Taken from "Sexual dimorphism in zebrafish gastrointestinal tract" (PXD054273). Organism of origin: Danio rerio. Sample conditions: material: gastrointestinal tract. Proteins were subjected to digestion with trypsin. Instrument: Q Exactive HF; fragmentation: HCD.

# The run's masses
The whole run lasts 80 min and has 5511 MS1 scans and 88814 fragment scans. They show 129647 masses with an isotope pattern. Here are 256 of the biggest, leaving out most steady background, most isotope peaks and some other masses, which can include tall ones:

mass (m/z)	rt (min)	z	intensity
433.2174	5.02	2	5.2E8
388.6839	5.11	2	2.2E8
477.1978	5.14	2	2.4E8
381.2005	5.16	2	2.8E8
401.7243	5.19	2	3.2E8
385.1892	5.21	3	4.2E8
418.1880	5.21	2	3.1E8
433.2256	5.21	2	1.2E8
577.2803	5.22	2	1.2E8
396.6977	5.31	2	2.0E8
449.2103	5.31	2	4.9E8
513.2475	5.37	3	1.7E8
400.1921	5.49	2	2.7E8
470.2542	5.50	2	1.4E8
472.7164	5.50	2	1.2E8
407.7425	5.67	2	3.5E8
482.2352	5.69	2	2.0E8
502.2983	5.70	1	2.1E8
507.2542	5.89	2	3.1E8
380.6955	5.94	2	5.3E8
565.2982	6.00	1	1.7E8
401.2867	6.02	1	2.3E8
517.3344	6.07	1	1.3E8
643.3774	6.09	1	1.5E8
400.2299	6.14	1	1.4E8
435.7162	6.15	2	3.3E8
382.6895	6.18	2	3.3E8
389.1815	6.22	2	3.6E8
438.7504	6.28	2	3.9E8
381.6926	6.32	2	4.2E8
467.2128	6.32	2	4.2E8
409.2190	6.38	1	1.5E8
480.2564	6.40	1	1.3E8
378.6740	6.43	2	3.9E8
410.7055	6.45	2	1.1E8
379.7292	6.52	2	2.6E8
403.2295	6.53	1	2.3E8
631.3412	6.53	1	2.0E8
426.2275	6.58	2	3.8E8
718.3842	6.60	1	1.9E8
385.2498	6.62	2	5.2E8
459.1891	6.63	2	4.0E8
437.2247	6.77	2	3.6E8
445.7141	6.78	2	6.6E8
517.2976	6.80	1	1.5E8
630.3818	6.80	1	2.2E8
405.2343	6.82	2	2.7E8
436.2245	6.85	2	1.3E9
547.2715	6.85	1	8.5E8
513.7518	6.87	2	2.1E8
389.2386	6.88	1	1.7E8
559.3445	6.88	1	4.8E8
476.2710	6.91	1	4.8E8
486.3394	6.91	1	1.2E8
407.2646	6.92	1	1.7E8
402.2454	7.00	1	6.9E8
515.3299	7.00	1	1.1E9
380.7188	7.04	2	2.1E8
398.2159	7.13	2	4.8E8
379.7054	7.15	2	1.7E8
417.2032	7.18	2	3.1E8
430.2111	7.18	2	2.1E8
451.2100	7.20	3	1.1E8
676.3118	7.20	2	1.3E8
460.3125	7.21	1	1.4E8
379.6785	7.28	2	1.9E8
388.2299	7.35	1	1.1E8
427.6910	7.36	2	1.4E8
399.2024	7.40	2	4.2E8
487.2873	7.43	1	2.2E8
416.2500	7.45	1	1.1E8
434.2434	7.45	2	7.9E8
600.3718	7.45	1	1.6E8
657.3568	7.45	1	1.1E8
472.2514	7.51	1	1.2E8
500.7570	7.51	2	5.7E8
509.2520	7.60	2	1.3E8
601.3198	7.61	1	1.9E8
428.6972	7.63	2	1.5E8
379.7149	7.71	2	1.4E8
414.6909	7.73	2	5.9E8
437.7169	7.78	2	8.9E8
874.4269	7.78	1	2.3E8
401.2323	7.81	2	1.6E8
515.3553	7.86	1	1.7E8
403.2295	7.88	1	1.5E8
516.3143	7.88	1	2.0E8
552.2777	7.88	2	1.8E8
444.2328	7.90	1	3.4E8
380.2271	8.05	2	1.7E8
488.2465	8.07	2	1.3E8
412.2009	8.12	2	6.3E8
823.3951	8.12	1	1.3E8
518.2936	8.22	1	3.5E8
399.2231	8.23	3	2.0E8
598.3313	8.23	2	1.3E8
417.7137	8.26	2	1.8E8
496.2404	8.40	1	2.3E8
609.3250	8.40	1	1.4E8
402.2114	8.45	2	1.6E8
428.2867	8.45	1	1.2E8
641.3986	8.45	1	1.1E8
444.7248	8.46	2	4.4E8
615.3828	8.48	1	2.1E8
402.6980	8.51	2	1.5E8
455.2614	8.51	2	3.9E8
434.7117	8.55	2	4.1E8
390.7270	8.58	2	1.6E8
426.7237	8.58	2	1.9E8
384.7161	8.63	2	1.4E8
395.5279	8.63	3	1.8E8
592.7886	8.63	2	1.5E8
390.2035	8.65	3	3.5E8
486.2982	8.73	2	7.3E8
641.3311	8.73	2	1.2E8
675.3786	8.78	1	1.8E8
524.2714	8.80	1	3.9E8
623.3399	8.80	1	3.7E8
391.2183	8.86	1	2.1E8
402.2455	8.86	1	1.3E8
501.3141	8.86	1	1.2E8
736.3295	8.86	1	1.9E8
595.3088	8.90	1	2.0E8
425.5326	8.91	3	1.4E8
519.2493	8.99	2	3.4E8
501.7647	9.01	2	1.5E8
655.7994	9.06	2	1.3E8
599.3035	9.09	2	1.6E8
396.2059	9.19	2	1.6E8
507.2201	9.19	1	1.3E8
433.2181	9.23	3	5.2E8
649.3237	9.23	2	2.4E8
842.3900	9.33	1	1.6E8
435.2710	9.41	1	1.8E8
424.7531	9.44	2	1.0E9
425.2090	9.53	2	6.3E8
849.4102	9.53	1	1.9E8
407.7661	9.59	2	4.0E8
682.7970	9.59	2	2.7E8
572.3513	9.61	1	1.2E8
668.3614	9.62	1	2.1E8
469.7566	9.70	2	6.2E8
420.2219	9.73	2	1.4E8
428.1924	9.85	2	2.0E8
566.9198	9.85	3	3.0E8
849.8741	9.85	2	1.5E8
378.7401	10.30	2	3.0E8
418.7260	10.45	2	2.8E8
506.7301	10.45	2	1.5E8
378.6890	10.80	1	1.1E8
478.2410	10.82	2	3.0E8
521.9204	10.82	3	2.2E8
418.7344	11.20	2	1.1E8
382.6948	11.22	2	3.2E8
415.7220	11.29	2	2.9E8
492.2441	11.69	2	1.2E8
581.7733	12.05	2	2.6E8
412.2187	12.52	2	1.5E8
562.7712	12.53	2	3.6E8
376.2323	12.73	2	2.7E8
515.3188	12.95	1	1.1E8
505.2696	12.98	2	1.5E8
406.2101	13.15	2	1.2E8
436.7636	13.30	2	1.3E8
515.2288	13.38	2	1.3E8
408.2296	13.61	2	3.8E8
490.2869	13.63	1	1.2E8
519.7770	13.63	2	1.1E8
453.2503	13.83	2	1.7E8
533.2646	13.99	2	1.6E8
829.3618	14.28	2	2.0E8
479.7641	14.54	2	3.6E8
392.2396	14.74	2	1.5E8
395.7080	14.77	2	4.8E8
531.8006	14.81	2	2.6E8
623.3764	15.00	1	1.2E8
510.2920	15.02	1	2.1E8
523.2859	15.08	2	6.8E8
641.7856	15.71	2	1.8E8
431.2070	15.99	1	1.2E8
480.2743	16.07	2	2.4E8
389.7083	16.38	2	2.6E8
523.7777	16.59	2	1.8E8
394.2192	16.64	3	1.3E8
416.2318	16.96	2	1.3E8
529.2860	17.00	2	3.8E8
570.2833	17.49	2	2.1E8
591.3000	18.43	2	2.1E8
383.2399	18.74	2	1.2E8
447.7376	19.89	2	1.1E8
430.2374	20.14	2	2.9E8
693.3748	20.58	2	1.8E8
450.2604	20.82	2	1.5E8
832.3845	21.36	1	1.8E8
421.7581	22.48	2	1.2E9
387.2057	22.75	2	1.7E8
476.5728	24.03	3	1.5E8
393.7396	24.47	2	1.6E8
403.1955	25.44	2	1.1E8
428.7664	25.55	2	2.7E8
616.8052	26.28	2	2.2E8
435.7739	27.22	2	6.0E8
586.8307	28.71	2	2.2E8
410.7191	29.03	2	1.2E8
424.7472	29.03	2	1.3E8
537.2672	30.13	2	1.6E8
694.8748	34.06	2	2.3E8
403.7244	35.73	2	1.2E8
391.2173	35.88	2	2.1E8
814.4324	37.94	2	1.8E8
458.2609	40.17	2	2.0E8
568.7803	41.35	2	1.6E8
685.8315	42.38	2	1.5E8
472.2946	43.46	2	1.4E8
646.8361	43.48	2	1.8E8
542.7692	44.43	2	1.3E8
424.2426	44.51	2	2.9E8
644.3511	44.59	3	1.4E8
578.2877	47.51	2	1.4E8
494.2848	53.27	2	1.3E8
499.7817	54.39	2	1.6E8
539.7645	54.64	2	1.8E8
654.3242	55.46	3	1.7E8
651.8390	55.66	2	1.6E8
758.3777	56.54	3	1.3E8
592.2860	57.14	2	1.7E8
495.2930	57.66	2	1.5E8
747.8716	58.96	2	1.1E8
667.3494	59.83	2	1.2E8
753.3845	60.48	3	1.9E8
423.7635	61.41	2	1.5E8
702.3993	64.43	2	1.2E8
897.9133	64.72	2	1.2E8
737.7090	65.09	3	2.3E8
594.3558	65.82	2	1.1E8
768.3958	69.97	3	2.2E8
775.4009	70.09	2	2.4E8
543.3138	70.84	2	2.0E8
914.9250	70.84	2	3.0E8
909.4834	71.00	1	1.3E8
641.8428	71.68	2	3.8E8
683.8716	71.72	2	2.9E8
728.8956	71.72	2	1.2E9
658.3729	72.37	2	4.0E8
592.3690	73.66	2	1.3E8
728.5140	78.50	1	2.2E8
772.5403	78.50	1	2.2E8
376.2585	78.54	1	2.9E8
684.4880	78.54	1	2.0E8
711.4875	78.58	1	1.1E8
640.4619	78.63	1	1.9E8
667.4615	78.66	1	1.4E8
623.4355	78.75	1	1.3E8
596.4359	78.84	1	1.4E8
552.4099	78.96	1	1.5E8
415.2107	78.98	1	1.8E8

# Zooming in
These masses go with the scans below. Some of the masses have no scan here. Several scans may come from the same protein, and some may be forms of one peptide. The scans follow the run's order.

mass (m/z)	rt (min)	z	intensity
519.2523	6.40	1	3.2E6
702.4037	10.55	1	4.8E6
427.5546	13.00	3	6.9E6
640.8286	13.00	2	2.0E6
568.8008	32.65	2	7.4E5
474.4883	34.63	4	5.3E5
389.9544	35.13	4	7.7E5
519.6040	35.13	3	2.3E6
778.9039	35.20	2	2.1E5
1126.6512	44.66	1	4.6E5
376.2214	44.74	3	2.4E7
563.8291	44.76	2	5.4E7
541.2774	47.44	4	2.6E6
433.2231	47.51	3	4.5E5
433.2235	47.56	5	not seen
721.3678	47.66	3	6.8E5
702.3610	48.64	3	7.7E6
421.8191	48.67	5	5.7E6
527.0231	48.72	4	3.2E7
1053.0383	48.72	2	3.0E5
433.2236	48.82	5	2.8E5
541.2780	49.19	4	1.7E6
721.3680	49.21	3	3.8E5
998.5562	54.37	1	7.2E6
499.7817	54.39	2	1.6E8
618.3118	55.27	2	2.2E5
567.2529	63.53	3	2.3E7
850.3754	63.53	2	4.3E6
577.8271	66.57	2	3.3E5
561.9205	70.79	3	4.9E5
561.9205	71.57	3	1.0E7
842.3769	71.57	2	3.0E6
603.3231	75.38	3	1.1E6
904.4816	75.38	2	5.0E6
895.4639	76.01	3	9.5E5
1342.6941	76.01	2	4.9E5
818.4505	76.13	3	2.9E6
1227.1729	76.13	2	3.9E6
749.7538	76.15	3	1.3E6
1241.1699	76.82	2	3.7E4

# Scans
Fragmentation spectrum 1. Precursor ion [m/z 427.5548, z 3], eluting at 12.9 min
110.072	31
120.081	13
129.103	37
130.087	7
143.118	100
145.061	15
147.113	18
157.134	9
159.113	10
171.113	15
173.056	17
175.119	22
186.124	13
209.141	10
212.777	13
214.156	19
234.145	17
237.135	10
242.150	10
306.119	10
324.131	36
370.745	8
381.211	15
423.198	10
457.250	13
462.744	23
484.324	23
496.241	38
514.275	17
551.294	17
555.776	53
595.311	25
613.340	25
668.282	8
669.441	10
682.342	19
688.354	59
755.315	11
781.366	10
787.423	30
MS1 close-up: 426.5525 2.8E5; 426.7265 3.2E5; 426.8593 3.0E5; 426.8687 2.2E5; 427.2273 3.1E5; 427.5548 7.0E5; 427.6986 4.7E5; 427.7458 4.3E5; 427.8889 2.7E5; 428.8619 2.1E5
Best candidate: GLGEHVHQTFR
Chance of being right: 99%
Could also be: n/a
Peaks accounted for:
imm H	110.072
imm F	120.081
a2+	143.118
b2+	171.113
y1+	175.119
HV-CO internal	209.141
HV internal	237.135
GEH-H2O internal	306.119
GEH internal	324.131
GEHV internal	423.198
y7++	462.744
y4+	551.294
y9++	555.776
y5+	688.354
y6+	787.423

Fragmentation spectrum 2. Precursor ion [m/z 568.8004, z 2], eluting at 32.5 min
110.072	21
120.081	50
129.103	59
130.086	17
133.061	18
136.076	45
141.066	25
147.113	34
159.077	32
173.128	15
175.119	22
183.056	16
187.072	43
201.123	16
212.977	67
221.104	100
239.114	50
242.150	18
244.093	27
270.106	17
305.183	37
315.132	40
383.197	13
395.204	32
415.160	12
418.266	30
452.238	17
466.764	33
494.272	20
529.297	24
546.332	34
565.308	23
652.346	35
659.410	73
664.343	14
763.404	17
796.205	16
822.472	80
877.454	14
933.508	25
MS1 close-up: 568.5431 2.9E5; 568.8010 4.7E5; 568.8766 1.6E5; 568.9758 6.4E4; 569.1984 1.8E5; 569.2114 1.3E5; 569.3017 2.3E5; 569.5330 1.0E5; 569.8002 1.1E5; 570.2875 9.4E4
Best candidate: ADQYLQLSAK
Chance of being right: 99%
Could also be: n/a
Peaks accounted for:
y1-H2O+	129.103
y1-NH3+	130.086
imm Y	136.076
y1+	147.113
a2+	159.077
b2+	187.072
y2-NH3+	201.123
LQ internal	242.150
DQ internal	244.093
y3+	305.183
b3+	315.132
y4+	418.266
y8-H2O++	466.764
y5-NH3+	529.297
y5+	546.332
y6+	659.410
y7+	822.472
y8-NH3+	933.508

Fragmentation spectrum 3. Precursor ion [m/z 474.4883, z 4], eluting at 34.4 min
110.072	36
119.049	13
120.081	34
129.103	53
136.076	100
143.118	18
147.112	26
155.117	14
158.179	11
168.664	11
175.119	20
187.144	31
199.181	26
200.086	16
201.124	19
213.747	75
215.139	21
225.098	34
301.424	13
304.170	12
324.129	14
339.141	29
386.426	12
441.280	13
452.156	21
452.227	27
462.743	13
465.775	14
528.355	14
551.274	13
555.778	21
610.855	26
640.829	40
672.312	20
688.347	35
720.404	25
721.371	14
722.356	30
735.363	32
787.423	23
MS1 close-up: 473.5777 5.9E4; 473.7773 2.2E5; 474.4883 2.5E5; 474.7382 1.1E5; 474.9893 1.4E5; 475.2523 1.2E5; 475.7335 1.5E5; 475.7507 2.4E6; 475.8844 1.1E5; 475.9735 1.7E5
Compared with scan 1, this peptide measures about 614.28 Da heavier. Recurring here: that scan's y1+, y5+, y6+, y7++ and y9++.
Best candidate: SHNIYGLGEHVHQTFR
Chance of being right: 99%
Could also be: n/a
Peaks accounted for:
imm H	110.072
imm F	120.081
imm Y	136.076
y1+	175.119
b2+	225.098
GEH internal	324.129
b3+	339.141
b4+	452.227
y7++	462.743
y9++	555.778
y11++	640.829
b6+	672.312
y5+	688.347
y12++	722.356
y6+	787.423

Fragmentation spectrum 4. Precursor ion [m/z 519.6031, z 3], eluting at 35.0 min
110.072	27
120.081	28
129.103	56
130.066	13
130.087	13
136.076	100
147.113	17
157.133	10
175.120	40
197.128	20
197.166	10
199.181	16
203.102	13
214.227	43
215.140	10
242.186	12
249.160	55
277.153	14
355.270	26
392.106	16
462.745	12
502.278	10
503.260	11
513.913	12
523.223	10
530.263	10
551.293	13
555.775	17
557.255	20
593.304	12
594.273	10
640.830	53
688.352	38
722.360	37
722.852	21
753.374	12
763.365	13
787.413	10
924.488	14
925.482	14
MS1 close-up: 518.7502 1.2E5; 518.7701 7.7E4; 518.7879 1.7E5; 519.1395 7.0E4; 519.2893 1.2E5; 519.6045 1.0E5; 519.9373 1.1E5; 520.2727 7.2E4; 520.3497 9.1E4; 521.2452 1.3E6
Compared with scan 1, the neutral mass is about 276.14 Da heavier. The peaks in common include that scan's y1+, y4+, y5+, y6+, y7++ and y9++.
Best candidate: IYGLGEHVHQTFR
Chance of being right: 99%
Could also be: n/a
Peaks accounted for:
imm H	110.072
imm F	120.081
imm Y	136.076
y1+	175.120
a2+	249.160
b2+	277.153
y7++	462.745
y4+	551.293
y9++	555.775
y11++	640.830
y5+	688.352
y12++	722.360
y6+	787.413
y7+	924.488

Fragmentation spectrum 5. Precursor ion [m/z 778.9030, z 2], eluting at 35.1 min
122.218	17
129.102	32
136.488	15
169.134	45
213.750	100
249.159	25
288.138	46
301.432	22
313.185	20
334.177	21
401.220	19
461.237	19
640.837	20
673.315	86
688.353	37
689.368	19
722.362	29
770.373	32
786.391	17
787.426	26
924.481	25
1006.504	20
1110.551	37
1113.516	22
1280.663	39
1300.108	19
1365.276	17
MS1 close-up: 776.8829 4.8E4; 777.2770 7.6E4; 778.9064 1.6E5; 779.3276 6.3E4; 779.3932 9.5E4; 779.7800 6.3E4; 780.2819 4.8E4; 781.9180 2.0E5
The same neutral mass as scan 4, in a different charge state and at about the same time. The peaks in common include that scan's y5+, y6+, y7+, y11++ and y12++.
Best candidate: IYGLGEHVHQTFR
Chance of being right: 99%
Could also be: n/a
Peaks accounted for:
a2+	249.159
b3+	334.177
y11++	640.837
y5+	688.353
y12++	722.362
b7+	770.373
y6+	787.426
y7+	924.481
b9+	1006.504
y9+	1110.551
y11+	1280.663

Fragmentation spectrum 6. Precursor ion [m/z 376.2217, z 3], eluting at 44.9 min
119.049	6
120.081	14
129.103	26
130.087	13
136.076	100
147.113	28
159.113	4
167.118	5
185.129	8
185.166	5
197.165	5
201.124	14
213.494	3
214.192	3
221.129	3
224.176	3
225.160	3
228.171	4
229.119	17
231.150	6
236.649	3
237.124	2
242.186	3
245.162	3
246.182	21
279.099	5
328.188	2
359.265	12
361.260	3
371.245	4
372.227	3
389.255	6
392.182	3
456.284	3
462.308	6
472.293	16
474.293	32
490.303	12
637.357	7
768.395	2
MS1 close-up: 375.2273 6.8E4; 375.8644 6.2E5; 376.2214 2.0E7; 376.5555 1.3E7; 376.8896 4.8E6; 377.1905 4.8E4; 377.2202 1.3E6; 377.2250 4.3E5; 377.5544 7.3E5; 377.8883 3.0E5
Best candidate: KIFTYDLVK
Chance of being right: 99%
Could also be: n/a
Peaks accounted for:
imm F	120.081
y1-H2O+	129.103
y1-NH3+	130.087
imm Y	136.076
y1+	147.113
DL-CO internal	201.124
a2+	214.192
b2-H2O+	224.176
b2-NH3+	225.160
y2-H2O+	228.171
DL internal	229.119
b4-H2O++	236.649
b2+	242.186
y2+	246.182
YD internal	279.099
DLV internal	328.188
y3+	359.265
a3+	361.260
b3-H2O+	371.245
b3-NH3+	372.227
b3+	389.255
YDL internal	392.182
y4-H2O+	456.284
a4+	462.308
b4-H2O+	472.293
y4+	474.293
b4+	490.303
y5+	637.357
b6+	768.395

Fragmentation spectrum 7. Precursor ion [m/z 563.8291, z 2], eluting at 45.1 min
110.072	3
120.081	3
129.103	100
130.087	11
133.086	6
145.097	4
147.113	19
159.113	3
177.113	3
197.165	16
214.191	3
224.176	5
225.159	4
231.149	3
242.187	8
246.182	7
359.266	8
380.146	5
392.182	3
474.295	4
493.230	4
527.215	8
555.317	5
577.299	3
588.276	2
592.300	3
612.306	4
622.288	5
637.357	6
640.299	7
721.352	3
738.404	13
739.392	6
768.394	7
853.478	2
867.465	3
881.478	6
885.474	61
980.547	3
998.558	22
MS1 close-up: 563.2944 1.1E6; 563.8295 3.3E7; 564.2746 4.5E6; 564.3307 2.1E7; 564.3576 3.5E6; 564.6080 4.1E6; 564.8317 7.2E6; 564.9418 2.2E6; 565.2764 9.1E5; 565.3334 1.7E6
Same neutral mass as scan 6, at another charge and at about the same time. Shared peaks include that scan's b2+, b6+, y1+, y2+, y3+, y4+ and y5+.
Best candidate: KIFTYDLVK
Chance of being right: 99%
Could also be: n/a
Peaks accounted for:
imm F	120.081
y1-H2O+	129.103
y1-NH3+	130.087
y1+	147.113
a2+	214.191
b2-H2O+	224.176
b2-NH3+	225.159
b2+	242.187
y2+	246.182
y3+	359.266
TYD internal	380.146
YDL internal	392.182
y4+	474.295
TYDL internal	493.230
FTYD internal	527.215
parent-NH3++	555.317
y5+	637.357
y6+	738.404
b6+	768.394
a7+	853.478
y7-H2O+	867.465
b7+	881.478
y7+	885.474
b8+	980.547
y8+	998.558

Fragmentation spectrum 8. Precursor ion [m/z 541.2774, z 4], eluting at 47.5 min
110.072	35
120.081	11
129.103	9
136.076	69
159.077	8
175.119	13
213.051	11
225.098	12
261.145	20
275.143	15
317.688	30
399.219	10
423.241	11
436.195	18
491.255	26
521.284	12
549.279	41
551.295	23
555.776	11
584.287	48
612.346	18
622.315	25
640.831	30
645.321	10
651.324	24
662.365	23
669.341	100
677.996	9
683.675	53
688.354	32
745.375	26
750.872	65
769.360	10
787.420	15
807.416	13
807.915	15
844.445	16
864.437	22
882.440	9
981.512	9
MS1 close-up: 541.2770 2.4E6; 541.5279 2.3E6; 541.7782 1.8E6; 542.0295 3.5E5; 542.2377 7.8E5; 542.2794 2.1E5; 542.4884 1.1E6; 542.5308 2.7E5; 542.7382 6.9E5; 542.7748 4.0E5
Best candidate: LPSHNIYGLGEHVH[Carbamidomethyl]QTFR
Chance of being right: 40%
Could also be: LPSHNIYGLGEH[Carbamidomethyl]VHQTFR (prob. 35%); something else (prob. 25%)
Peaks accounted for (first sequence):
imm H	110.072
imm F	120.081
imm Y	136.076
y1+	175.119
SH internal	225.098
b5++	275.143
y3+	423.241
PSHN internal	436.195
y7++	491.255
a5+	521.284
b5+	549.279
y4+	551.295
y8++	555.776
y9++	584.287
y15+++	622.315
y10++	640.831
y16+++	651.324
b6+	662.365
y11++	669.341
y17+++	683.675
y5+	745.375
y12++	750.872
y13++	807.416
y13++ iso1	807.915
y6+	844.445
y14++	864.437
y7+	981.512

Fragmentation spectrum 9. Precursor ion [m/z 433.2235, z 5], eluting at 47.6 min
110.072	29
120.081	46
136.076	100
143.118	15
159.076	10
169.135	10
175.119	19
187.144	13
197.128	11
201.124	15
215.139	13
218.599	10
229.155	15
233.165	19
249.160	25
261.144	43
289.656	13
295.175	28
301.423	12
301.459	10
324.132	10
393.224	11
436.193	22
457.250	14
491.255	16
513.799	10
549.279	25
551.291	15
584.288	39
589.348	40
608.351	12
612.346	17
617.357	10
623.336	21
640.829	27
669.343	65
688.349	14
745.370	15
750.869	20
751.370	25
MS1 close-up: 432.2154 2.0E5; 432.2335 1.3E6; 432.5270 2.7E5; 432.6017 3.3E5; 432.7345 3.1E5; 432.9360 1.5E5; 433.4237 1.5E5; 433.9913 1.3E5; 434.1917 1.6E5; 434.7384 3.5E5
Best candidate: LPSHNIYGLGEH[Carbamidomethyl]VHQTFR
Chance of being right: 40%
Could also be: LPSHNIYGLGEHVH[Carbamidomethyl]QTFR (prob. 35%); something else (prob. 25%)
Peaks accounted for (first sequence):
imm H	110.072
imm F	120.081
imm Y	136.076
y1+	175.119
EH[Carbamidomethyl] internal	324.132
PSHN internal	436.193
y7++	491.255
b5+	549.279
y4+	551.291
y9++	584.288
y10++	640.829
y11++	669.343
y5+	688.349
y12++	750.869
y12++ iso1	751.370

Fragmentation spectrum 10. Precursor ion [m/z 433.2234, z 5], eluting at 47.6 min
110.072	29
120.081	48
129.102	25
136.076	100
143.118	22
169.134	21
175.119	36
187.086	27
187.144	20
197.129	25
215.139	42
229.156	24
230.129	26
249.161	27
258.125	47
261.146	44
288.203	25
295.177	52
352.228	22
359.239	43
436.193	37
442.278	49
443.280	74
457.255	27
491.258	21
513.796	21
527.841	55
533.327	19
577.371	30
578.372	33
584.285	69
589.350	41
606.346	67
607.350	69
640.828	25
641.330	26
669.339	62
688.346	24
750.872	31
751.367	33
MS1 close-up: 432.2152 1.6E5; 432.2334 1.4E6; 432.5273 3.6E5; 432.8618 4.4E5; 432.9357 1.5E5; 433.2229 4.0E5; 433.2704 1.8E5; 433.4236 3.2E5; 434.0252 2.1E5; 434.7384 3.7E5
Best candidate: LPSHNIYGLGEH[Carbamidomethyl]VHQTFR
Chance of being right: 30%
Could also be: something else (prob. 70%)
Peaks accounted for:
imm H	110.072
imm F	120.081
imm Y	136.076
y1+	175.119
PSHN internal	436.193
y7++	491.258
y9++	584.285
y10++	640.828
y10++ iso1	641.330
y11++	669.339
y5+	688.346
y12++	750.872
y12++ iso1	751.367

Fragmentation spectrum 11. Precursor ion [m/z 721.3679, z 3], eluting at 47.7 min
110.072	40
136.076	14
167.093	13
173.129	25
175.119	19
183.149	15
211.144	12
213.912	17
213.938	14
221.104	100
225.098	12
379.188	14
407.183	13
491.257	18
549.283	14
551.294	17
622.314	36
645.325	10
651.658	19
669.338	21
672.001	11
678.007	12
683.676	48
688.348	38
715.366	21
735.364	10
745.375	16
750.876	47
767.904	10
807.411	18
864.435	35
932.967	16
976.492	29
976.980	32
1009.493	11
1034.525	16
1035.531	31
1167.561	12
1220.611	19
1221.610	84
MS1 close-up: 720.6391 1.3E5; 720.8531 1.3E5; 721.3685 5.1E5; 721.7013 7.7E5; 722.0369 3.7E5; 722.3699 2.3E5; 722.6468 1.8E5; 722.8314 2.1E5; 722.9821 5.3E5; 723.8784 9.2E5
Best candidate: LPSHNIYGLGEHVH[Carbamidomethyl]QTFR
Chance of being right: 45%
Could also be: LPSHNIYGLGEH[Carbamidomethyl]VHQTFR (prob. 30%); something else (prob. 25%)
Peaks accounted for (first sequence):
imm H	110.072
imm Y	136.076
y1+	175.119
a2+	183.149
b2+	211.144
SH internal	225.098
y7++	491.257
b5+	549.283
y4+	551.294
y15+++	622.314
b6-NH3+	645.325
y11++	669.338
y17+++	683.676
parent-H2O+++	715.366
y5+	745.375
y12++	750.876
y13++	807.411
y14++	864.435
y15++	932.967
y16++	976.492
b10-H2O+	1034.525
b10-NH3+	1035.531
y9+	1167.561

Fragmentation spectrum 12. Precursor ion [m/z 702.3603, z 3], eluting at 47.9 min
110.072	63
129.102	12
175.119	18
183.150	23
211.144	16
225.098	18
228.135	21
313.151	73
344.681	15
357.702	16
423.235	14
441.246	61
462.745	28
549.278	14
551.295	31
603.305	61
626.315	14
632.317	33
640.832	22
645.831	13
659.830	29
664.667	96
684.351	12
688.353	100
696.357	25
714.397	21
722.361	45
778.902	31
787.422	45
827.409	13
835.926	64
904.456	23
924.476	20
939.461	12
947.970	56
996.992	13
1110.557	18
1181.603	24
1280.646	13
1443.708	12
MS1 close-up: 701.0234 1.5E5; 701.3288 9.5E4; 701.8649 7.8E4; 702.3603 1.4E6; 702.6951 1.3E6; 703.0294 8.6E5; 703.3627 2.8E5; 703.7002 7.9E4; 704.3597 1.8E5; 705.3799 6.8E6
Relative to scan 3, this peptide measures about 210.13 Da heavier. The peaks in common include scan 3's y1+, y5+, y6+, y7++, y11++ and y12++. Moved by the same mass: scan 3's b3+ to 549.278 (b5+ here).
Best candidate: LPSHNIYGLGEHVHQTFR
Chance of being right: 99%
Could also be: n/a
Peaks accounted for:
imm H	110.072
y1+	175.119
a2+	183.150
b2+	211.144
SH internal	225.098
NI internal	228.135
y5++	344.681
y3+	423.235
y7++	462.745
b5+	549.278
y4+	551.295
y15+++	603.305
y11-NH3++	632.317
y11++	640.832
b12++	659.830
y17+++	664.667
y5+	688.353
parent-H2O+++	696.357
y12++	722.361
y13++	778.902
y6+	787.422
y14-NH3++	827.409
y14++	835.926
y15++	904.456
y7+	924.476
y16-NH3++	939.461
y16++	947.970
y9+	1110.557
b11+	1181.603
y11+	1280.646
y12+	1443.708

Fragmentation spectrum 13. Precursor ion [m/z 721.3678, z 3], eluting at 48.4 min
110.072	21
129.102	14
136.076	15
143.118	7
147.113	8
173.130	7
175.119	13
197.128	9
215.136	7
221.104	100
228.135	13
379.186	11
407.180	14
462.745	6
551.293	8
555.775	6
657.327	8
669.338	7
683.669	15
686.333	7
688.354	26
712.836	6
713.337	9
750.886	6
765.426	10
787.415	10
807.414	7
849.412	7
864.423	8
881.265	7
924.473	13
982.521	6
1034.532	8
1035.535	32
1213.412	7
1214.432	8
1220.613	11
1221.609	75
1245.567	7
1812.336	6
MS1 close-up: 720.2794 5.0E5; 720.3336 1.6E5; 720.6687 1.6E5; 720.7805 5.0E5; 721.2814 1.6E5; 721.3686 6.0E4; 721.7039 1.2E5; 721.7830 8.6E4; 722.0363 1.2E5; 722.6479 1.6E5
Relative to scan 12, this peptide measures about 57.02 Da heavier. Recurring here: that scan's y1+, y4+, y5+, y6+, y7+ and y7++. Shifted by that mass, divided by the ion's charge: that scan's y11++ to 669.338, y13++ to 807.414, y14++ to 864.423, y17+++ to 683.669.
Best candidate: LPSHNIYGLGE[Carbamidomethyl]HVHQTFR
Chance of being right: 65%
Could also be: something else (prob. 35%)
Peaks accounted for:
imm H	110.072
imm Y	136.076
y1+	175.119
NI internal	228.135
y7++	462.745
y4+	551.293
y8++	555.775
y11++	669.338
y17+++	683.669
y5+	688.354
y6+	787.415
y13++	807.414
y14++	864.423
y7+	924.473
b10-H2O+	1034.532
b10-NH3+	1035.535
b11-H2O+	1220.613
b11-NH3+	1221.609

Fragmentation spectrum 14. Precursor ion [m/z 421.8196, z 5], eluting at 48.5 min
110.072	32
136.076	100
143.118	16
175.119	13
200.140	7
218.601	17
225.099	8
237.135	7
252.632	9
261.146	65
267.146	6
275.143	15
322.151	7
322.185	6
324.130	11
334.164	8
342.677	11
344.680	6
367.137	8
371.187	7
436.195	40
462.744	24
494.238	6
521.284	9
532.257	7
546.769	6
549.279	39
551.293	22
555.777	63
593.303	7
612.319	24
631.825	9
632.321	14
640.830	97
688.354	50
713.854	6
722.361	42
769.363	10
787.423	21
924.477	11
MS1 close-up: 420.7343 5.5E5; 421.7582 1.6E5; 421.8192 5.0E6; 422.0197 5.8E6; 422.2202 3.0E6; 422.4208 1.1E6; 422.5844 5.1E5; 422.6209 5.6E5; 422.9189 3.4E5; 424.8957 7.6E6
The same neutral mass as scan 12, in a different charge state. Shared peaks include scan 12's y4+, y5+, y5++, y6+, y7+, y7++, y11++ and y12++.
Best candidate: LPSHNIYGLGEHVHQTFR
Chance of being right: 99%
Could also be: n/a
Peaks accounted for:
imm H	110.072
imm Y	136.076
y1+	175.119
SH internal	225.099
HV internal	237.135
y4-H2O++	267.146
b5++	275.143
PSH internal	322.151
y2+	322.185
GEH internal	324.130
y5++	344.680
PSHN internal	436.195
y7++	462.744
a5+	521.284
b5-NH3+	532.257
y9-H2O++	546.769
b5+	549.279
y4+	551.293
y9++	555.777
y10++	612.319
y11-H2O++	631.825
y16+++	632.321
y11++	640.830
y5+	688.354
y12-NH3++	713.854
y12++	722.361
y6+	787.423
y7+	924.477

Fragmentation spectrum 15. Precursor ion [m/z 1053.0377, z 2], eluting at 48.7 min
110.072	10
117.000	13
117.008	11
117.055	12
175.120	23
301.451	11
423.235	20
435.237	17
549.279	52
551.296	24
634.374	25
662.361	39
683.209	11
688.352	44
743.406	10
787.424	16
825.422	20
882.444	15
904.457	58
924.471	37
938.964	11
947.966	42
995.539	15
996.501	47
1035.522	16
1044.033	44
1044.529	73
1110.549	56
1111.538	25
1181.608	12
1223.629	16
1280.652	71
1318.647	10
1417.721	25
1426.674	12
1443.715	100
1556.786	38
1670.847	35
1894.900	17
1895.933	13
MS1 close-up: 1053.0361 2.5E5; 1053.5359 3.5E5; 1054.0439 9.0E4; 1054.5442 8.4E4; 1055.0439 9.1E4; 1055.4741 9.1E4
Same neutral mass as scan 14, in a different charge state and at about the same time. Recurring here: scan 14's b5+, y1+, y4+, y5+, y6+ and y7+.
Best candidate: LPSHNIYGLGEHVHQTFR
Chance of being right: 99%
Could also be: n/a
Peaks accounted for:
imm H	110.072
y1+	175.120
y3+	423.235
b4+	435.237
b5+	549.279
y4+	551.296
b6+	662.361
y5+	688.352
y6+	787.424
b7+	825.422
b8+	882.444
y15++	904.457
y7+	924.471
y16-H2O++	938.964
y16++	947.966
b9+	995.539
y17++	996.501
b10-NH3+	1035.522
parent-H2O++	1044.033
parent-NH3++	1044.529
y9+	1110.549
b11+	1181.608
y10+	1223.629
y11+	1280.652
b12+	1318.647
b13+	1417.721
y12-NH3+	1426.674
y12+	1443.715
y13+	1556.786
y14+	1670.847
y16+	1894.900

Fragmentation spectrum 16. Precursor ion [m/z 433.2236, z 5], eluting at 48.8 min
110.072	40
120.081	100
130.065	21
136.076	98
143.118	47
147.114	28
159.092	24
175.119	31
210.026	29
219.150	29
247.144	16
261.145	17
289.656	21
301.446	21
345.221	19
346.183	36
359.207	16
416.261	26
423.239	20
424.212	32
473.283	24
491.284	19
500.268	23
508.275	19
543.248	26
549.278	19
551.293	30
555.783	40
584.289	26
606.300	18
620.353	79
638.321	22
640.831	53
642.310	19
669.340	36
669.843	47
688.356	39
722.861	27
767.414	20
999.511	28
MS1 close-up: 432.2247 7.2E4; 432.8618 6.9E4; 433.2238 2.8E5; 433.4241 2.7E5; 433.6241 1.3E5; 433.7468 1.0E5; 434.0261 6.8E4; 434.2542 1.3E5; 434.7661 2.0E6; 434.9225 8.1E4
Best candidate: LPSHNIYGLGEH[Carbamidomethyl]VHQTFR
Chance of being right: 45%
Could also be: LPSHNIYGLGE[Carbamidomethyl]HVHQTFR (prob. 20%); something else (prob. 35%)
Peaks accounted for (first sequence):
imm H	110.072
imm F	120.081
imm Y	136.076
y1+	175.119
y3+	423.239
b5+	549.278
y4+	551.293
y8++	555.783
y9++	584.289
y10++	640.831
y11++	669.340
y11++ iso1	669.843
y5+	688.356

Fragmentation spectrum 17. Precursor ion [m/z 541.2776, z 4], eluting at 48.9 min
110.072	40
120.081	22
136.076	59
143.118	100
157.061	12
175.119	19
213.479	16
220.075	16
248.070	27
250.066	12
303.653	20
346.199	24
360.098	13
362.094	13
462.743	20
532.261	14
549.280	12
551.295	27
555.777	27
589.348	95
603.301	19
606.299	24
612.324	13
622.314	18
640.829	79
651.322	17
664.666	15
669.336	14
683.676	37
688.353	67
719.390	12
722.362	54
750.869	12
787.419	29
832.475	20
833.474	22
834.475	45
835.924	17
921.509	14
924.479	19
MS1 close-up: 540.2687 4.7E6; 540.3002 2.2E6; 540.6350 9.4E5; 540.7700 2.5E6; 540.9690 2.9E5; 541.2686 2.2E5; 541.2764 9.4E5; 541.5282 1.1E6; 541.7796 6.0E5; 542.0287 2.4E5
Best candidate: no peptide assigned

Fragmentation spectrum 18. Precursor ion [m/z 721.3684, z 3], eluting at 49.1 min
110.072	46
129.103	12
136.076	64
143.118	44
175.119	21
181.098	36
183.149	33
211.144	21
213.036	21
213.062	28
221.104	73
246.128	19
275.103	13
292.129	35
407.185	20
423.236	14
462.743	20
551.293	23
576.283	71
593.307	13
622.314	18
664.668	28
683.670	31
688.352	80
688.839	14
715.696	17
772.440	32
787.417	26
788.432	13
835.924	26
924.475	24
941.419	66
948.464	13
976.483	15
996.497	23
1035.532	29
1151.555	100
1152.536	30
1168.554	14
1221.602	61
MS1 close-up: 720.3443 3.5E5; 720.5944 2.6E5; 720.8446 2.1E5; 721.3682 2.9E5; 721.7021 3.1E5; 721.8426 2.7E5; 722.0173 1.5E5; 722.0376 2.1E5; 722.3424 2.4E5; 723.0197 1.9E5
Best candidate: LPSH[Carbamidomethyl]NIYGLGEHVHQTFR
Chance of being right: 35%
Could also be: something else (prob. 65%)
Peaks accounted for:
imm H	110.072
imm Y	136.076
y1+	175.119
a2+	183.149
b2+	211.144
y3+	423.236
y7++	462.743
y4+	551.293
y15+++	622.314
y17+++	683.670
y5+	688.352
parent-NH3+++	715.696
y6+	787.417
y14++	835.924
y7+	924.475
y16++	976.483
b9-NH3+	1035.532

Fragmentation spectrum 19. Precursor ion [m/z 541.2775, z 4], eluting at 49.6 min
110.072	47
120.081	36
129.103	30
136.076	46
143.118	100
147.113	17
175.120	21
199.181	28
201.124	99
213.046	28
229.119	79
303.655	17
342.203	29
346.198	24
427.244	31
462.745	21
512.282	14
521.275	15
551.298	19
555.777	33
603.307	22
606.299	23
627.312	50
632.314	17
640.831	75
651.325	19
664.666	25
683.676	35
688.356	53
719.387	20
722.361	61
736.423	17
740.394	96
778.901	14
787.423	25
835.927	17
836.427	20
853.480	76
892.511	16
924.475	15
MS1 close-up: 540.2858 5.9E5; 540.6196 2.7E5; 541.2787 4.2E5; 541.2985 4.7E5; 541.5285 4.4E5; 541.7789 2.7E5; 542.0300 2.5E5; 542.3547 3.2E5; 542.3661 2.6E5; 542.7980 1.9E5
Against scan 14, this peptide measures about 57.02 Da heavier. Shared peaks include that scan's y4+, y5+, y6+, y7+, y7++, y9++, y11++ and y12++. Shifted by that mass, divided by the ion's charge: scan 14's b5+ to 606.299, b5++ to 303.655, y16+++ to 651.325.
Best candidate: LPSH[Carbamidomethyl]NIYGLGEHVHQTFR
Chance of being right: 60%
Could also be: [Carbamidomethyl]-LPSHNIYGLGEHVHQTFR (prob. 15%); something else (prob. 25%)
Peaks accounted for (first sequence):
imm H	110.072
imm F	120.081
imm Y	136.076
y1+	175.120
b5++	303.655
y7++	462.745
y4+	551.298
y9++	555.777
b5+	606.299
y11-NH3++	632.314
y11++	640.831
y16+++	651.325
y17+++	683.676
y5+	688.356
b6+	719.387
y12++	722.361
y13++	778.901
y6+	787.423
y14++	835.927
y14++ iso1	836.427
y7+	924.475

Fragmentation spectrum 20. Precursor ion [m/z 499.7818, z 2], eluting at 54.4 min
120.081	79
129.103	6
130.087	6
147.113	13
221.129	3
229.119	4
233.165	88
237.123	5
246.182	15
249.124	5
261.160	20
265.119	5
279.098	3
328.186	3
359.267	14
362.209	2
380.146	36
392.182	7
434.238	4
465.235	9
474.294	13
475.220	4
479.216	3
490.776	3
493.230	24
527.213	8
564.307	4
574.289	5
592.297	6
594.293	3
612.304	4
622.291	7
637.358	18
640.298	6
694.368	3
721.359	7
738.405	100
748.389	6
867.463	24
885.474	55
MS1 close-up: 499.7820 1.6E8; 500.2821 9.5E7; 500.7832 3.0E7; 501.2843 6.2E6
Compared with scan 6, the neutral mass is about 128.09 Da lighter. The peaks in common include that scan's y1+, y2+, y3+, y4+ and y5+. Moved by the same mass: scan 6's b3+ to 261.160 (b2+ here), b4+ to 362.209 (b3+ here), b6+ to 640.298 (b5+ here).
Best candidate: IFTYDLVK
Chance of being right: 99%
Could also be: n/a
Peaks accounted for:
imm F	120.081
y1-H2O+	129.103
y1-NH3+	130.087
y1+	147.113
FT-CO internal	221.129
DL internal	229.119
a2+	233.165
TY-CO internal	237.123
y2+	246.182
FT internal	249.124
b2+	261.160
TY internal	265.119
YD internal	279.098
DLV internal	328.186
y3+	359.267
b3+	362.209
TYD internal	380.146
YDL internal	392.182
y7-H2O++	434.238
y4+	474.294
parent-H2O++	490.776
TYDL internal	493.230
FTYD internal	527.213
a5+	612.304
b5-H2O+	622.291
y5+	637.358
b5+	640.298
y6+	738.405
y7-H2O+	867.463
y7+	885.474

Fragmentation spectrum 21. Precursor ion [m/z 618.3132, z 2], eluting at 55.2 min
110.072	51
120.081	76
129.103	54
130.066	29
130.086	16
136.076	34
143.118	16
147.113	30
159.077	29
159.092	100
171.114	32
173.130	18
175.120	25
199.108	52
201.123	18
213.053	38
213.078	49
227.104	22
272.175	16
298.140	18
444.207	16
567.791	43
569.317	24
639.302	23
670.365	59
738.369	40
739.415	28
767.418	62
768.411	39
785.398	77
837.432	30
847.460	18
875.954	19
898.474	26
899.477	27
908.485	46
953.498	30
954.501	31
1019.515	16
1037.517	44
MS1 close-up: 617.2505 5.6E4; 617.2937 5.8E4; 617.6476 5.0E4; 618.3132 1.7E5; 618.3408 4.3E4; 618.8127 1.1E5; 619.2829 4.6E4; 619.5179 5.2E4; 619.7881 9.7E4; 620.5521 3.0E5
Best candidate: TPEAVVDEFTK
Chance of being right: 99%
Could also be: n/a
Peaks accounted for:
imm F	120.081
y1-H2O+	129.103
y1-NH3+	130.086
y1+	147.113
a2+	171.114
b2+	199.108
PEA internal	298.140
y10++	567.791
y5+	639.302
y6+	738.369
y7+	837.432
y8+	908.485
y9-H2O+	1019.515
y9+	1037.517

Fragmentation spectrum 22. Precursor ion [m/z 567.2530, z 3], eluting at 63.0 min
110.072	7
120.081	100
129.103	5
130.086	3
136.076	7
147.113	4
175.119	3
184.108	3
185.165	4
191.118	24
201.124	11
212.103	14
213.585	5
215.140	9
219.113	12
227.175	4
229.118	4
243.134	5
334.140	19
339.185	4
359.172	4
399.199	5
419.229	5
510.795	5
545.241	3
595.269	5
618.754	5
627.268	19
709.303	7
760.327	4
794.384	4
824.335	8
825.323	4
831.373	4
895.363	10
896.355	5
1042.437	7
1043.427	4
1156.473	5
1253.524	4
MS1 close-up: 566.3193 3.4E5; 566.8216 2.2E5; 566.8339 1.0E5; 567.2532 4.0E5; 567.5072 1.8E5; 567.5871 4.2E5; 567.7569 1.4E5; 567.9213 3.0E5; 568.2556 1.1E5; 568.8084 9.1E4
Best candidate: FADLPNFADYM[Oxidation]HDK
Chance of being right: 99%
Could also be: n/a
Peaks accounted for:
imm H	110.072
imm F	120.081
y1-H2O+	129.103
y1-NH3+	130.086
imm Y	136.076
y1+	147.113
PN-CO internal	184.108
a2+	191.118
DL-CO internal	201.124
PN internal	212.103
b2+	219.113
DL internal	229.118
b3+	334.140
PNF internal	359.172
y3+	399.199
y10-CH4SO++	595.269
y10-NH3++	618.754
y10++	627.268
y5+	709.303
y6-CH4SO+	760.327
y6+	824.335
y7+	895.363
y8+	1042.437
y9+	1156.473
y10+	1253.524

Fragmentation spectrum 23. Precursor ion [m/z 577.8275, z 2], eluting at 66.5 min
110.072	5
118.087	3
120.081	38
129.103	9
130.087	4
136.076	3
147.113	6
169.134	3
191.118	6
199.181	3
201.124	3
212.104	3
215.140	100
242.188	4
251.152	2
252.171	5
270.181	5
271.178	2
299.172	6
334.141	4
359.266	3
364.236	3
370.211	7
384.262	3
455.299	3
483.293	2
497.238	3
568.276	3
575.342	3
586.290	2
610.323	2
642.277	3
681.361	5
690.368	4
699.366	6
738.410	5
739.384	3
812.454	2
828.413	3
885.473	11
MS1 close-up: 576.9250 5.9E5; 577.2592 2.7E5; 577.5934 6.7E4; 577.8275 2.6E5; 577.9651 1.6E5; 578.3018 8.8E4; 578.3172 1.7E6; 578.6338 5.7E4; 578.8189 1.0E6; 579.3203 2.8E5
Against scan 7, the neutral mass is about 28.00 Da heavier. Shared peaks include scan 7's y1+, y3+, y6+ and y7+. Shifted by that mass: scan 7's b2+ to 270.181.
Best candidate: K[Formyl]IFTYDLVK
Chance of being right: 65%
Could also be: [Formyl]-KIFTYDLVK (prob. 20%); something else (prob. 15%)
Peaks accounted for (first sequence):
imm F	120.081
a1+	129.103
y1-NH3+	130.087
imm Y	136.076
y1+	147.113
a2+	242.188
b2-H2O+	252.171
b2+	270.181
y3+	359.266
b5+	681.361
y6+	738.410
y7+	885.473

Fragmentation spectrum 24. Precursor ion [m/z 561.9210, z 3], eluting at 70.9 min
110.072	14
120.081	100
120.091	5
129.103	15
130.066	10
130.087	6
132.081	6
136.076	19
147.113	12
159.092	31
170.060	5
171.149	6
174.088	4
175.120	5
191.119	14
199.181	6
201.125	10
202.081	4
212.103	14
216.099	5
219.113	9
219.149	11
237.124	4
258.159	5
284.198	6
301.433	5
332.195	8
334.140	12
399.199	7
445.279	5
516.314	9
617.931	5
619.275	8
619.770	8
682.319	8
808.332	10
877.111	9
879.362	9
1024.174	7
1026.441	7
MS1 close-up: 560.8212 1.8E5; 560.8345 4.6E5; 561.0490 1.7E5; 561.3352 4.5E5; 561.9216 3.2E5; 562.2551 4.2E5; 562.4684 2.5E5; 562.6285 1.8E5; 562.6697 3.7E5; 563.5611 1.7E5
Relative to scan 22, the neutral mass is about 16.00 Da lighter. The peaks in common include scan 22's b2+, b3+, y1+ and y3+. Moved by the same mass, divided by the ion's charge: scan 22's y6+ to 808.332, y7+ to 879.362, y8+ to 1026.441, y10++ to 619.275.
Best candidate: FADLPNFADYMHDK
Chance of being right: 99%
Could also be: n/a
Peaks accounted for:
imm H	110.072
imm F	120.081
y1-H2O+	129.103
y1-NH3+	130.087
imm Y	136.076
y1+	147.113
a2+	191.119
PN internal	212.103
b2+	219.113
b3+	334.140
y3+	399.199
y10++	619.275
y6+	808.332
y7+	879.362
y8+	1026.441

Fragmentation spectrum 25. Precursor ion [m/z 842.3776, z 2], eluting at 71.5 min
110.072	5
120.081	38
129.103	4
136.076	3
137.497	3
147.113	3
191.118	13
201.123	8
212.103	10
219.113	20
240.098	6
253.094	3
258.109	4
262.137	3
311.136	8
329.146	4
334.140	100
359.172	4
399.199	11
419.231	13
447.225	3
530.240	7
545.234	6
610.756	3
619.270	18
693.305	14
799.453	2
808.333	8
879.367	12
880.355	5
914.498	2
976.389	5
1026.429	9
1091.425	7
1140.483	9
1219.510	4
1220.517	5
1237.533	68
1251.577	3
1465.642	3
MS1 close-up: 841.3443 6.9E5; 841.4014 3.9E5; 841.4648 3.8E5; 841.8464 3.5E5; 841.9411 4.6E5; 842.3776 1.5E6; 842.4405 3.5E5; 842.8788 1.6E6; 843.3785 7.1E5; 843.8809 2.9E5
Same neutral mass as scan 24, in a different charge state. Recurring here: that scan's b2+, b3+, y1+, y3+, y6+, y7+, y8+ and y10++.
Best candidate: FADLPNFADYMHDK
Chance of being right: 99%
Could also be: n/a
Peaks accounted for:
imm H	110.072
imm F	120.081
y1-H2O+	129.103
imm Y	136.076
y1+	147.113
a2+	191.118
PN internal	212.103
b2+	219.113
HD internal	253.094
b3+	334.140
PNF internal	359.172
y3+	399.199
a4+	419.231
b4+	447.225
y4+	530.240
PNFAD internal	545.234
y10-NH3++	610.756
y10++	619.270
y5+	693.305
y6+	808.333
y7+	879.367
y8+	1026.429
y9+	1140.483
y10-NH3+	1220.517
y10+	1237.533
y12+	1465.642

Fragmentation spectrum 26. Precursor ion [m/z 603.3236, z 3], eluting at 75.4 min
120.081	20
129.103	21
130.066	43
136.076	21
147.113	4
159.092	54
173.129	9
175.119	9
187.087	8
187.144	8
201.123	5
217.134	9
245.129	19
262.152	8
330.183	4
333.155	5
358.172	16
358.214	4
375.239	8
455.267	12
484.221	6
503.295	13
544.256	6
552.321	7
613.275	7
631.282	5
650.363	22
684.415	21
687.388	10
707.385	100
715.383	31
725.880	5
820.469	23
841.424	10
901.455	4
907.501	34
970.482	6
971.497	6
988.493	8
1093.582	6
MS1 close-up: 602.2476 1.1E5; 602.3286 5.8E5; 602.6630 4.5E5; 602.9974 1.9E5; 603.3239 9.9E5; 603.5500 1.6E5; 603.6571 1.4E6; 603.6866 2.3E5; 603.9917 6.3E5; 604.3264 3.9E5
Best candidate: PFIPPYWSLGFQISR
Chance of being right: 99%
Could also be: n/a
Peaks accounted for:
imm F	120.081
imm Y	136.076
imm W	159.092
SL-CO internal	173.129
y1+	175.119
SL internal	201.123
a2+	217.134
b2+	245.129
y2+	262.152
GFQ internal	333.155
b3+	358.214
y3+	375.239
b4+	455.267
y4+	503.295
PPYW internal	544.256
b5+	552.321
y5+	650.363
a6+	687.388
y6+	707.385
b6+	715.383
y12++	725.880
y7+	820.469
b7+	901.455
y8+	907.501
b8-H2O+	970.482
b8+	988.493
y9+	1093.582

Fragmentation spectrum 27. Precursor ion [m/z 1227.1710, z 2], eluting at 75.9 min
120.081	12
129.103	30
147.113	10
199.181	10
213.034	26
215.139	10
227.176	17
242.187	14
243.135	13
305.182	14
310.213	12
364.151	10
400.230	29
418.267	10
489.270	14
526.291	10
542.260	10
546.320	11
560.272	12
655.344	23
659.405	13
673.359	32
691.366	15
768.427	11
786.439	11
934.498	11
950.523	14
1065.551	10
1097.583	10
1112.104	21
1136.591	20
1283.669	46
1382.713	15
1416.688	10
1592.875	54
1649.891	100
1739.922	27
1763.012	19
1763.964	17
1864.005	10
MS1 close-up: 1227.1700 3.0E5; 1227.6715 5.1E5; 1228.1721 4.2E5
Relative to scan 2, this peptide measures about 1316.74 Da heavier. Recurring here: scan 2's y1+, y3+, y4+, y5+ and y6+.
Best candidate: LLFDTTIGPLVFADQYLQLSAK
Chance of being right: 99%
Could also be: n/a
Peaks accounted for:
imm F	120.081
y1-H2O+	129.103
y1+	147.113
a2+	199.181
TI internal	215.139
b2+	227.176
y3+	305.182
PLV internal	310.213
FDT internal	364.151
y4+	418.267
b4+	489.270
y5+	546.320
y6+	659.405
b6-H2O+	673.359
b6+	691.366
b7-H2O+	786.439
y8+	950.523
y9+	1065.551
y10+	1136.591
y11+	1283.669
y12+	1382.713
y14+	1592.875
y15+	1649.891
y17+	1864.005

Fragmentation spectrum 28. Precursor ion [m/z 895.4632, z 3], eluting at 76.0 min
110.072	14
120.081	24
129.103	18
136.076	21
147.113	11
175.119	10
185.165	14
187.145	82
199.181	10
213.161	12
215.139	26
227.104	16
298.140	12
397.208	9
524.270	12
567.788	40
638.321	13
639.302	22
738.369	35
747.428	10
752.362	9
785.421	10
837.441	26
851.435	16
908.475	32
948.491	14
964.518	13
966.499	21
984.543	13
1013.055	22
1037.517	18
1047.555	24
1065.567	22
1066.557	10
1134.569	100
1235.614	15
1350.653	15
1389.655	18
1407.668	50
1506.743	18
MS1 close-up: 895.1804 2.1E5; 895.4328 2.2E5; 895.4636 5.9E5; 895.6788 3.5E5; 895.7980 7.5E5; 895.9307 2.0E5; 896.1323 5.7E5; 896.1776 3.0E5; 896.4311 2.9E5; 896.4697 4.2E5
Compared with scan 21, this peptide measures about 1448.76 Da heavier. Recurring here: that scan's y1+, y5+, y6+, y7+, y8+, y9+ and y10++.
Best candidate: TIGGVLDFYVLVGDTPEAVVDEFTK
Chance of being right: 99%
Could also be: n/a
Peaks accounted for:
imm F	120.081
y1-H2O+	129.103
imm Y	136.076
y1+	147.113
VL-CO internal	185.165
a2+	187.145
VL internal	213.161
b2+	215.139
PE internal	227.104
PEA internal	298.140
PEAV internal	397.208
y4+	524.270
y10++	567.788
y5+	639.302
y6+	738.369
b8-H2O+	785.421
y7+	837.441
y16-NH3++	851.435
y8+	908.475
b9-H2O+	948.491
b9+	966.499
y9+	1037.517
b10-H2O+	1047.555
b10+	1065.567
y10+	1134.569
y11+	1235.614
y12+	1350.653
y13-H2O+	1389.655
y13+	1407.668
y14+	1506.743

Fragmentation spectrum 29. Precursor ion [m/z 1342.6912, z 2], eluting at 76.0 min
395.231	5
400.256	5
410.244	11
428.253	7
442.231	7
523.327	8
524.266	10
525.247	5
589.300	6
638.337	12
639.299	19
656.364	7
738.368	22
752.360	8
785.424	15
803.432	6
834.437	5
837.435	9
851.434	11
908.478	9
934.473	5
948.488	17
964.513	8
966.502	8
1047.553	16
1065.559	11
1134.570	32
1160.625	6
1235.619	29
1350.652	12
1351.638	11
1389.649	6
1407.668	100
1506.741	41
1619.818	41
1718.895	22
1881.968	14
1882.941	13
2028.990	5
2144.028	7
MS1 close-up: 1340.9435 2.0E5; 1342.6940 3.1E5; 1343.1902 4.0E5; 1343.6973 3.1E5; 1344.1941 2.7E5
Same neutral mass as scan 28, in a different charge state and at about the same time. The peaks in common include that scan's y6+, y7+, y8+, y10+, y11+, y12+, y13+ and y14+.
Best candidate: TIGGVLDFYVLVGDTPEAVVDEFTK
Chance of being right: 99%
Could also be: n/a
Peaks accounted for:
y3+	395.231
a5+	400.256
b5-H2O+	410.244
b5+	428.253
b6-H2O+	523.327
y4+	524.266
y5+	639.299
b7+	656.364
y6+	738.368
b8-H2O+	785.424
b8+	803.432
y7+	837.435
y16-NH3++	851.434
y8+	908.478
b9-H2O+	948.488
b9+	966.502
b10-H2O+	1047.553
b10+	1065.559
y10+	1134.570
b11-H2O+	1160.625
y11+	1235.619
y12+	1350.652
y13-H2O+	1389.649
y13+	1407.668
y14+	1506.741
y15+	1619.818
y16+	1718.895
y17+	1881.968
y18+	2028.990
y19+	2144.028

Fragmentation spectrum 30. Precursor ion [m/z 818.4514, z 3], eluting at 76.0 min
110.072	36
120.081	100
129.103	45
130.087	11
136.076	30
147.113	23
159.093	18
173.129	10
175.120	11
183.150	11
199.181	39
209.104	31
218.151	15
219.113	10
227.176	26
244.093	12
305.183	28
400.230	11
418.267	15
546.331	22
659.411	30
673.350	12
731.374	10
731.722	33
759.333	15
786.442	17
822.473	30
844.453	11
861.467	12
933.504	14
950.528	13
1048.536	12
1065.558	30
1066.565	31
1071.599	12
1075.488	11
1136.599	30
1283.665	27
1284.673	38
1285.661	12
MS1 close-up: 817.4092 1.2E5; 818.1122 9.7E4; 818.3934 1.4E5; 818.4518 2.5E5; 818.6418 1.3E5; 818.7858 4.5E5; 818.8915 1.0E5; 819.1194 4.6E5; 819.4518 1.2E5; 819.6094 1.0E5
Same neutral mass as scan 27, at another charge and at about the same time. Shared peaks include that scan's y3+, y4+, y5+, y6+, y8+, y9+, y10+ and y11+.
Best candidate: LLFDTTIGPLVFADQYLQLSAK
Chance of being right: 99%
Could also be: n/a
Peaks accounted for:
imm F	120.081
y1-H2O+	129.103
y1-NH3+	130.087
imm Y	136.076
y1+	147.113
a2+	199.181
y2+	218.151
FA internal	219.113
b2+	227.176
DQ internal	244.093
y3+	305.183
y4+	418.267
y5+	546.331
y6+	659.411
b6-H2O+	673.350
b7-H2O+	786.442
y7+	822.473
b8+	861.467
y8-NH3+	933.504
y8+	950.528
y9-NH3+	1048.536
y9+	1065.558
y9+ iso1	1066.565
b10+	1071.599
y10+	1136.599
y11+	1283.665
y11+ iso1	1284.673

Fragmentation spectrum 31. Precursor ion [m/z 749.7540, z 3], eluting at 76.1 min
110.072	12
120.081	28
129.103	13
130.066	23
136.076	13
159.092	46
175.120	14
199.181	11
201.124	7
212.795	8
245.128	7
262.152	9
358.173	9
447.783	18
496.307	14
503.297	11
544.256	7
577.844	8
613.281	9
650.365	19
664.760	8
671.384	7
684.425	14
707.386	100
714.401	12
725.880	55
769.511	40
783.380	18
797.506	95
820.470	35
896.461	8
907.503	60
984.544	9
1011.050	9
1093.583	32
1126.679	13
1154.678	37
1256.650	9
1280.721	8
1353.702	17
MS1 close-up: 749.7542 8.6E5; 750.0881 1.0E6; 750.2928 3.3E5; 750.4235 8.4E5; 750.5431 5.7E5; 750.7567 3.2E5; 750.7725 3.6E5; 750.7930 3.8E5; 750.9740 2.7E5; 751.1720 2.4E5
Relative to scan 26, the neutral mass is about 439.29 Da heavier. Recurring here: scan 26's y2+, y4+, y5+, y6+, y7+, y8+, y9+ and y12++. Shifted by that mass: that scan's b2+ to 684.425 (b6+ here), b3+ to 797.506 (b7+ here), b6+ to 1154.678 (b10+ here).
Best candidate: LIGRPFIPPYWSLGFQISR
Chance of being right: 99%
Could also be: n/a
Peaks accounted for:
imm F	120.081
imm Y	136.076
imm W	159.092
y1+	175.120
a2+	199.181
SL internal	201.124
y2-NH3+	245.128
y2+	262.152
b8++	447.783
b9++	496.307
y4+	503.297
PPYW internal	544.256
b10++	577.844
y5+	650.365
b6+	684.425
y6+	707.386
b12++	714.401
y12++	725.880
a7+	769.511
b7+	797.506
y7+	820.470
y8+	907.503
b17-H2O++	984.544
y17++	1011.050
y9+	1093.583
a10+	1126.679
b10+	1154.678
y10+	1256.650
y11+	1353.702

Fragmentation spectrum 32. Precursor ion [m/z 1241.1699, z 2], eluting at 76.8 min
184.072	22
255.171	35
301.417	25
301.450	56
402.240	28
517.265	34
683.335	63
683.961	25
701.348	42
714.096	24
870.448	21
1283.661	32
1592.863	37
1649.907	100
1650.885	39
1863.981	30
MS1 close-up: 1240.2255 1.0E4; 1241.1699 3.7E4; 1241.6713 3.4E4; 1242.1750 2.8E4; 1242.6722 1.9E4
Best candidate: [Formyl]-LLFDTTIGPLVFADQYLQLSAK
Chance of being right: 40%
Could also be: something else (prob. 60%)
Peaks accounted for:
b2+	255.171
b3+	402.240
b4+	517.265
b6-H2O+	701.348
y11+	1283.661
y14+	1592.863
y15+	1649.907

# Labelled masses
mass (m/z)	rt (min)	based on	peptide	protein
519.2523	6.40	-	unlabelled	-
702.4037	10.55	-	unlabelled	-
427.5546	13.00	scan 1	GLGEHVHQTFR	Sucrase-isomaltase, intestinal (A0AC58HWA7)
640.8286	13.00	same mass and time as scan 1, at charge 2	GLGEHVHQTFR	Sucrase-isomaltase, intestinal (A0AC58HWA7)
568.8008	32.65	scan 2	ADQYLQLSAK	Sucrase-isomaltase, intestinal (A0AC58HWA7)
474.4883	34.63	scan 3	SHNIYGLGEHVHQTFR	Sucrase-isomaltase, intestinal (A0AC58HWA7)
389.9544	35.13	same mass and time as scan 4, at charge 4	IYGLGEHVHQTFR	Sucrase-isomaltase, intestinal (A0AC58HWA7)
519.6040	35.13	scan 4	IYGLGEHVHQTFR	Sucrase-isomaltase, intestinal (A0AC58HWA7)
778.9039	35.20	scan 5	IYGLGEHVHQTFR	Sucrase-isomaltase, intestinal (A0AC58HWA7)
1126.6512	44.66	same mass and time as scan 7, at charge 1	KIFTYDLVK	Sucrase-isomaltase, intestinal (A0AC58HWA7)
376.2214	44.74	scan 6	KIFTYDLVK	Sucrase-isomaltase, intestinal (A0AC58HWA7)
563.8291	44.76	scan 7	KIFTYDLVK	Sucrase-isomaltase, intestinal (A0AC58HWA7)
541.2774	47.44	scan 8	LPSHNIYGLGEHVH[Carbamidomethyl]QTFR (only a guess)	Sucrase-isomaltase, intestinal (A0AC58HWA7), if the peptide is right
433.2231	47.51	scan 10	LPSHNIYGLGEH[Carbamidomethyl]VHQTFR (only a guess)	Sucrase-isomaltase, intestinal (A0AC58HWA7), if the peptide is right
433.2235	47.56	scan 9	LPSHNIYGLGEH[Carbamidomethyl]VHQTFR (only a guess)	Sucrase-isomaltase, intestinal (A0AC58HWA7), if the peptide is right
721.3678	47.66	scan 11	LPSHNIYGLGEHVH[Carbamidomethyl]QTFR (only a guess)	Sucrase-isomaltase, intestinal (A0AC58HWA7), if the peptide is right
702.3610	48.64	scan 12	LPSHNIYGLGEHVHQTFR	Sucrase-isomaltase, intestinal (A0AC58HWA7)
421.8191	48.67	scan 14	LPSHNIYGLGEHVHQTFR	Sucrase-isomaltase, intestinal (A0AC58HWA7)
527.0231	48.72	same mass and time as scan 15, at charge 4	LPSHNIYGLGEHVHQTFR	Sucrase-isomaltase, intestinal (A0AC58HWA7)
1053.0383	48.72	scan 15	LPSHNIYGLGEHVHQTFR	Sucrase-isomaltase, intestinal (A0AC58HWA7)
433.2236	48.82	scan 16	LPSHNIYGLGEH[Carbamidomethyl]VHQTFR (only a guess)	Sucrase-isomaltase, intestinal (A0AC58HWA7), if the peptide is right
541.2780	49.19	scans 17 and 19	LPSH[Carbamidomethyl]NIYGLGEHVHQTFR (uncertain)	Sucrase-isomaltase, intestinal (A0AC58HWA7), if the peptide is right
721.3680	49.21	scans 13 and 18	LPSHNIYGLGE[Carbamidomethyl]HVHQTFR (uncertain)	Sucrase-isomaltase, intestinal (A0AC58HWA7), if the peptide is right
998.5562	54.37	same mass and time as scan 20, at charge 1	IFTYDLVK	Sucrase-isomaltase, intestinal (A0AC58HWA7)
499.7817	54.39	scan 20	IFTYDLVK	Sucrase-isomaltase, intestinal (A0AC58HWA7)
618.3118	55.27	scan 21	TPEAVVDEFTK	Sucrase-isomaltase, intestinal (A0AC58HWA7)
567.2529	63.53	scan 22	FADLPNFADYM[Oxidation]HDK	Sucrase-isomaltase, intestinal (A0AC58HWA7)
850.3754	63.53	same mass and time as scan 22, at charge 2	FADLPNFADYM[Oxidation]HDK	Sucrase-isomaltase, intestinal (A0AC58HWA7)
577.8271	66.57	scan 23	K[Formyl]IFTYDLVK (site uncertain)	Sucrase-isomaltase, intestinal (A0AC58HWA7)
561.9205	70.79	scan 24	FADLPNFADYMHDK	Sucrase-isomaltase, intestinal (A0AC58HWA7)
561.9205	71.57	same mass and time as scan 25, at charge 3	FADLPNFADYMHDK	Sucrase-isomaltase, intestinal (A0AC58HWA7)
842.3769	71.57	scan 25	FADLPNFADYMHDK	Sucrase-isomaltase, intestinal (A0AC58HWA7)
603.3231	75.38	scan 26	PFIPPYWSLGFQISR	Sucrase-isomaltase, intestinal (A0AC58HWA7)
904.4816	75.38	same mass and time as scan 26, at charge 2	PFIPPYWSLGFQISR	Sucrase-isomaltase, intestinal (A0AC58HWA7)
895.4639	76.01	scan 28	TIGGVLDFYVLVGDTPEAVVDEFTK	Sucrase-isomaltase, intestinal (A0AC58HWA7)
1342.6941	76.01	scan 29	TIGGVLDFYVLVGDTPEAVVDEFTK	Sucrase-isomaltase, intestinal (A0AC58HWA7)
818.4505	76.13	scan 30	LLFDTTIGPLVFADQYLQLSAK	Sucrase-isomaltase, intestinal (A0AC58HWA7)
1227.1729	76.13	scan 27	LLFDTTIGPLVFADQYLQLSAK	Sucrase-isomaltase, intestinal (A0AC58HWA7)
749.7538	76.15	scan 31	LIGRPFIPPYWSLGFQISR	Sucrase-isomaltase, intestinal (A0AC58HWA7)
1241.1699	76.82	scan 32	[Formyl]-LLFDTTIGPLVFADQYLQLSAK (only a guess)	Sucrase-isomaltase, intestinal (A0AC58HWA7), if the peptide is right

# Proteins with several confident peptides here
- Scans 1, 2, 3, 4, 5, 6, 7, 12, 14, 15, 20, 21, 22, 23, 24, 25, 26, 27, 28, 29, 30 and 31: 13 peptides of Sucrase-isomaltase, intestinal (si, A0AC58HWA7). These scans cover residues 199-238, 304-347 and 384-406 of its 1809 residues. Scans 8, 9, 10, 11, 13, 16, 18, 19 and 32 may belong here too.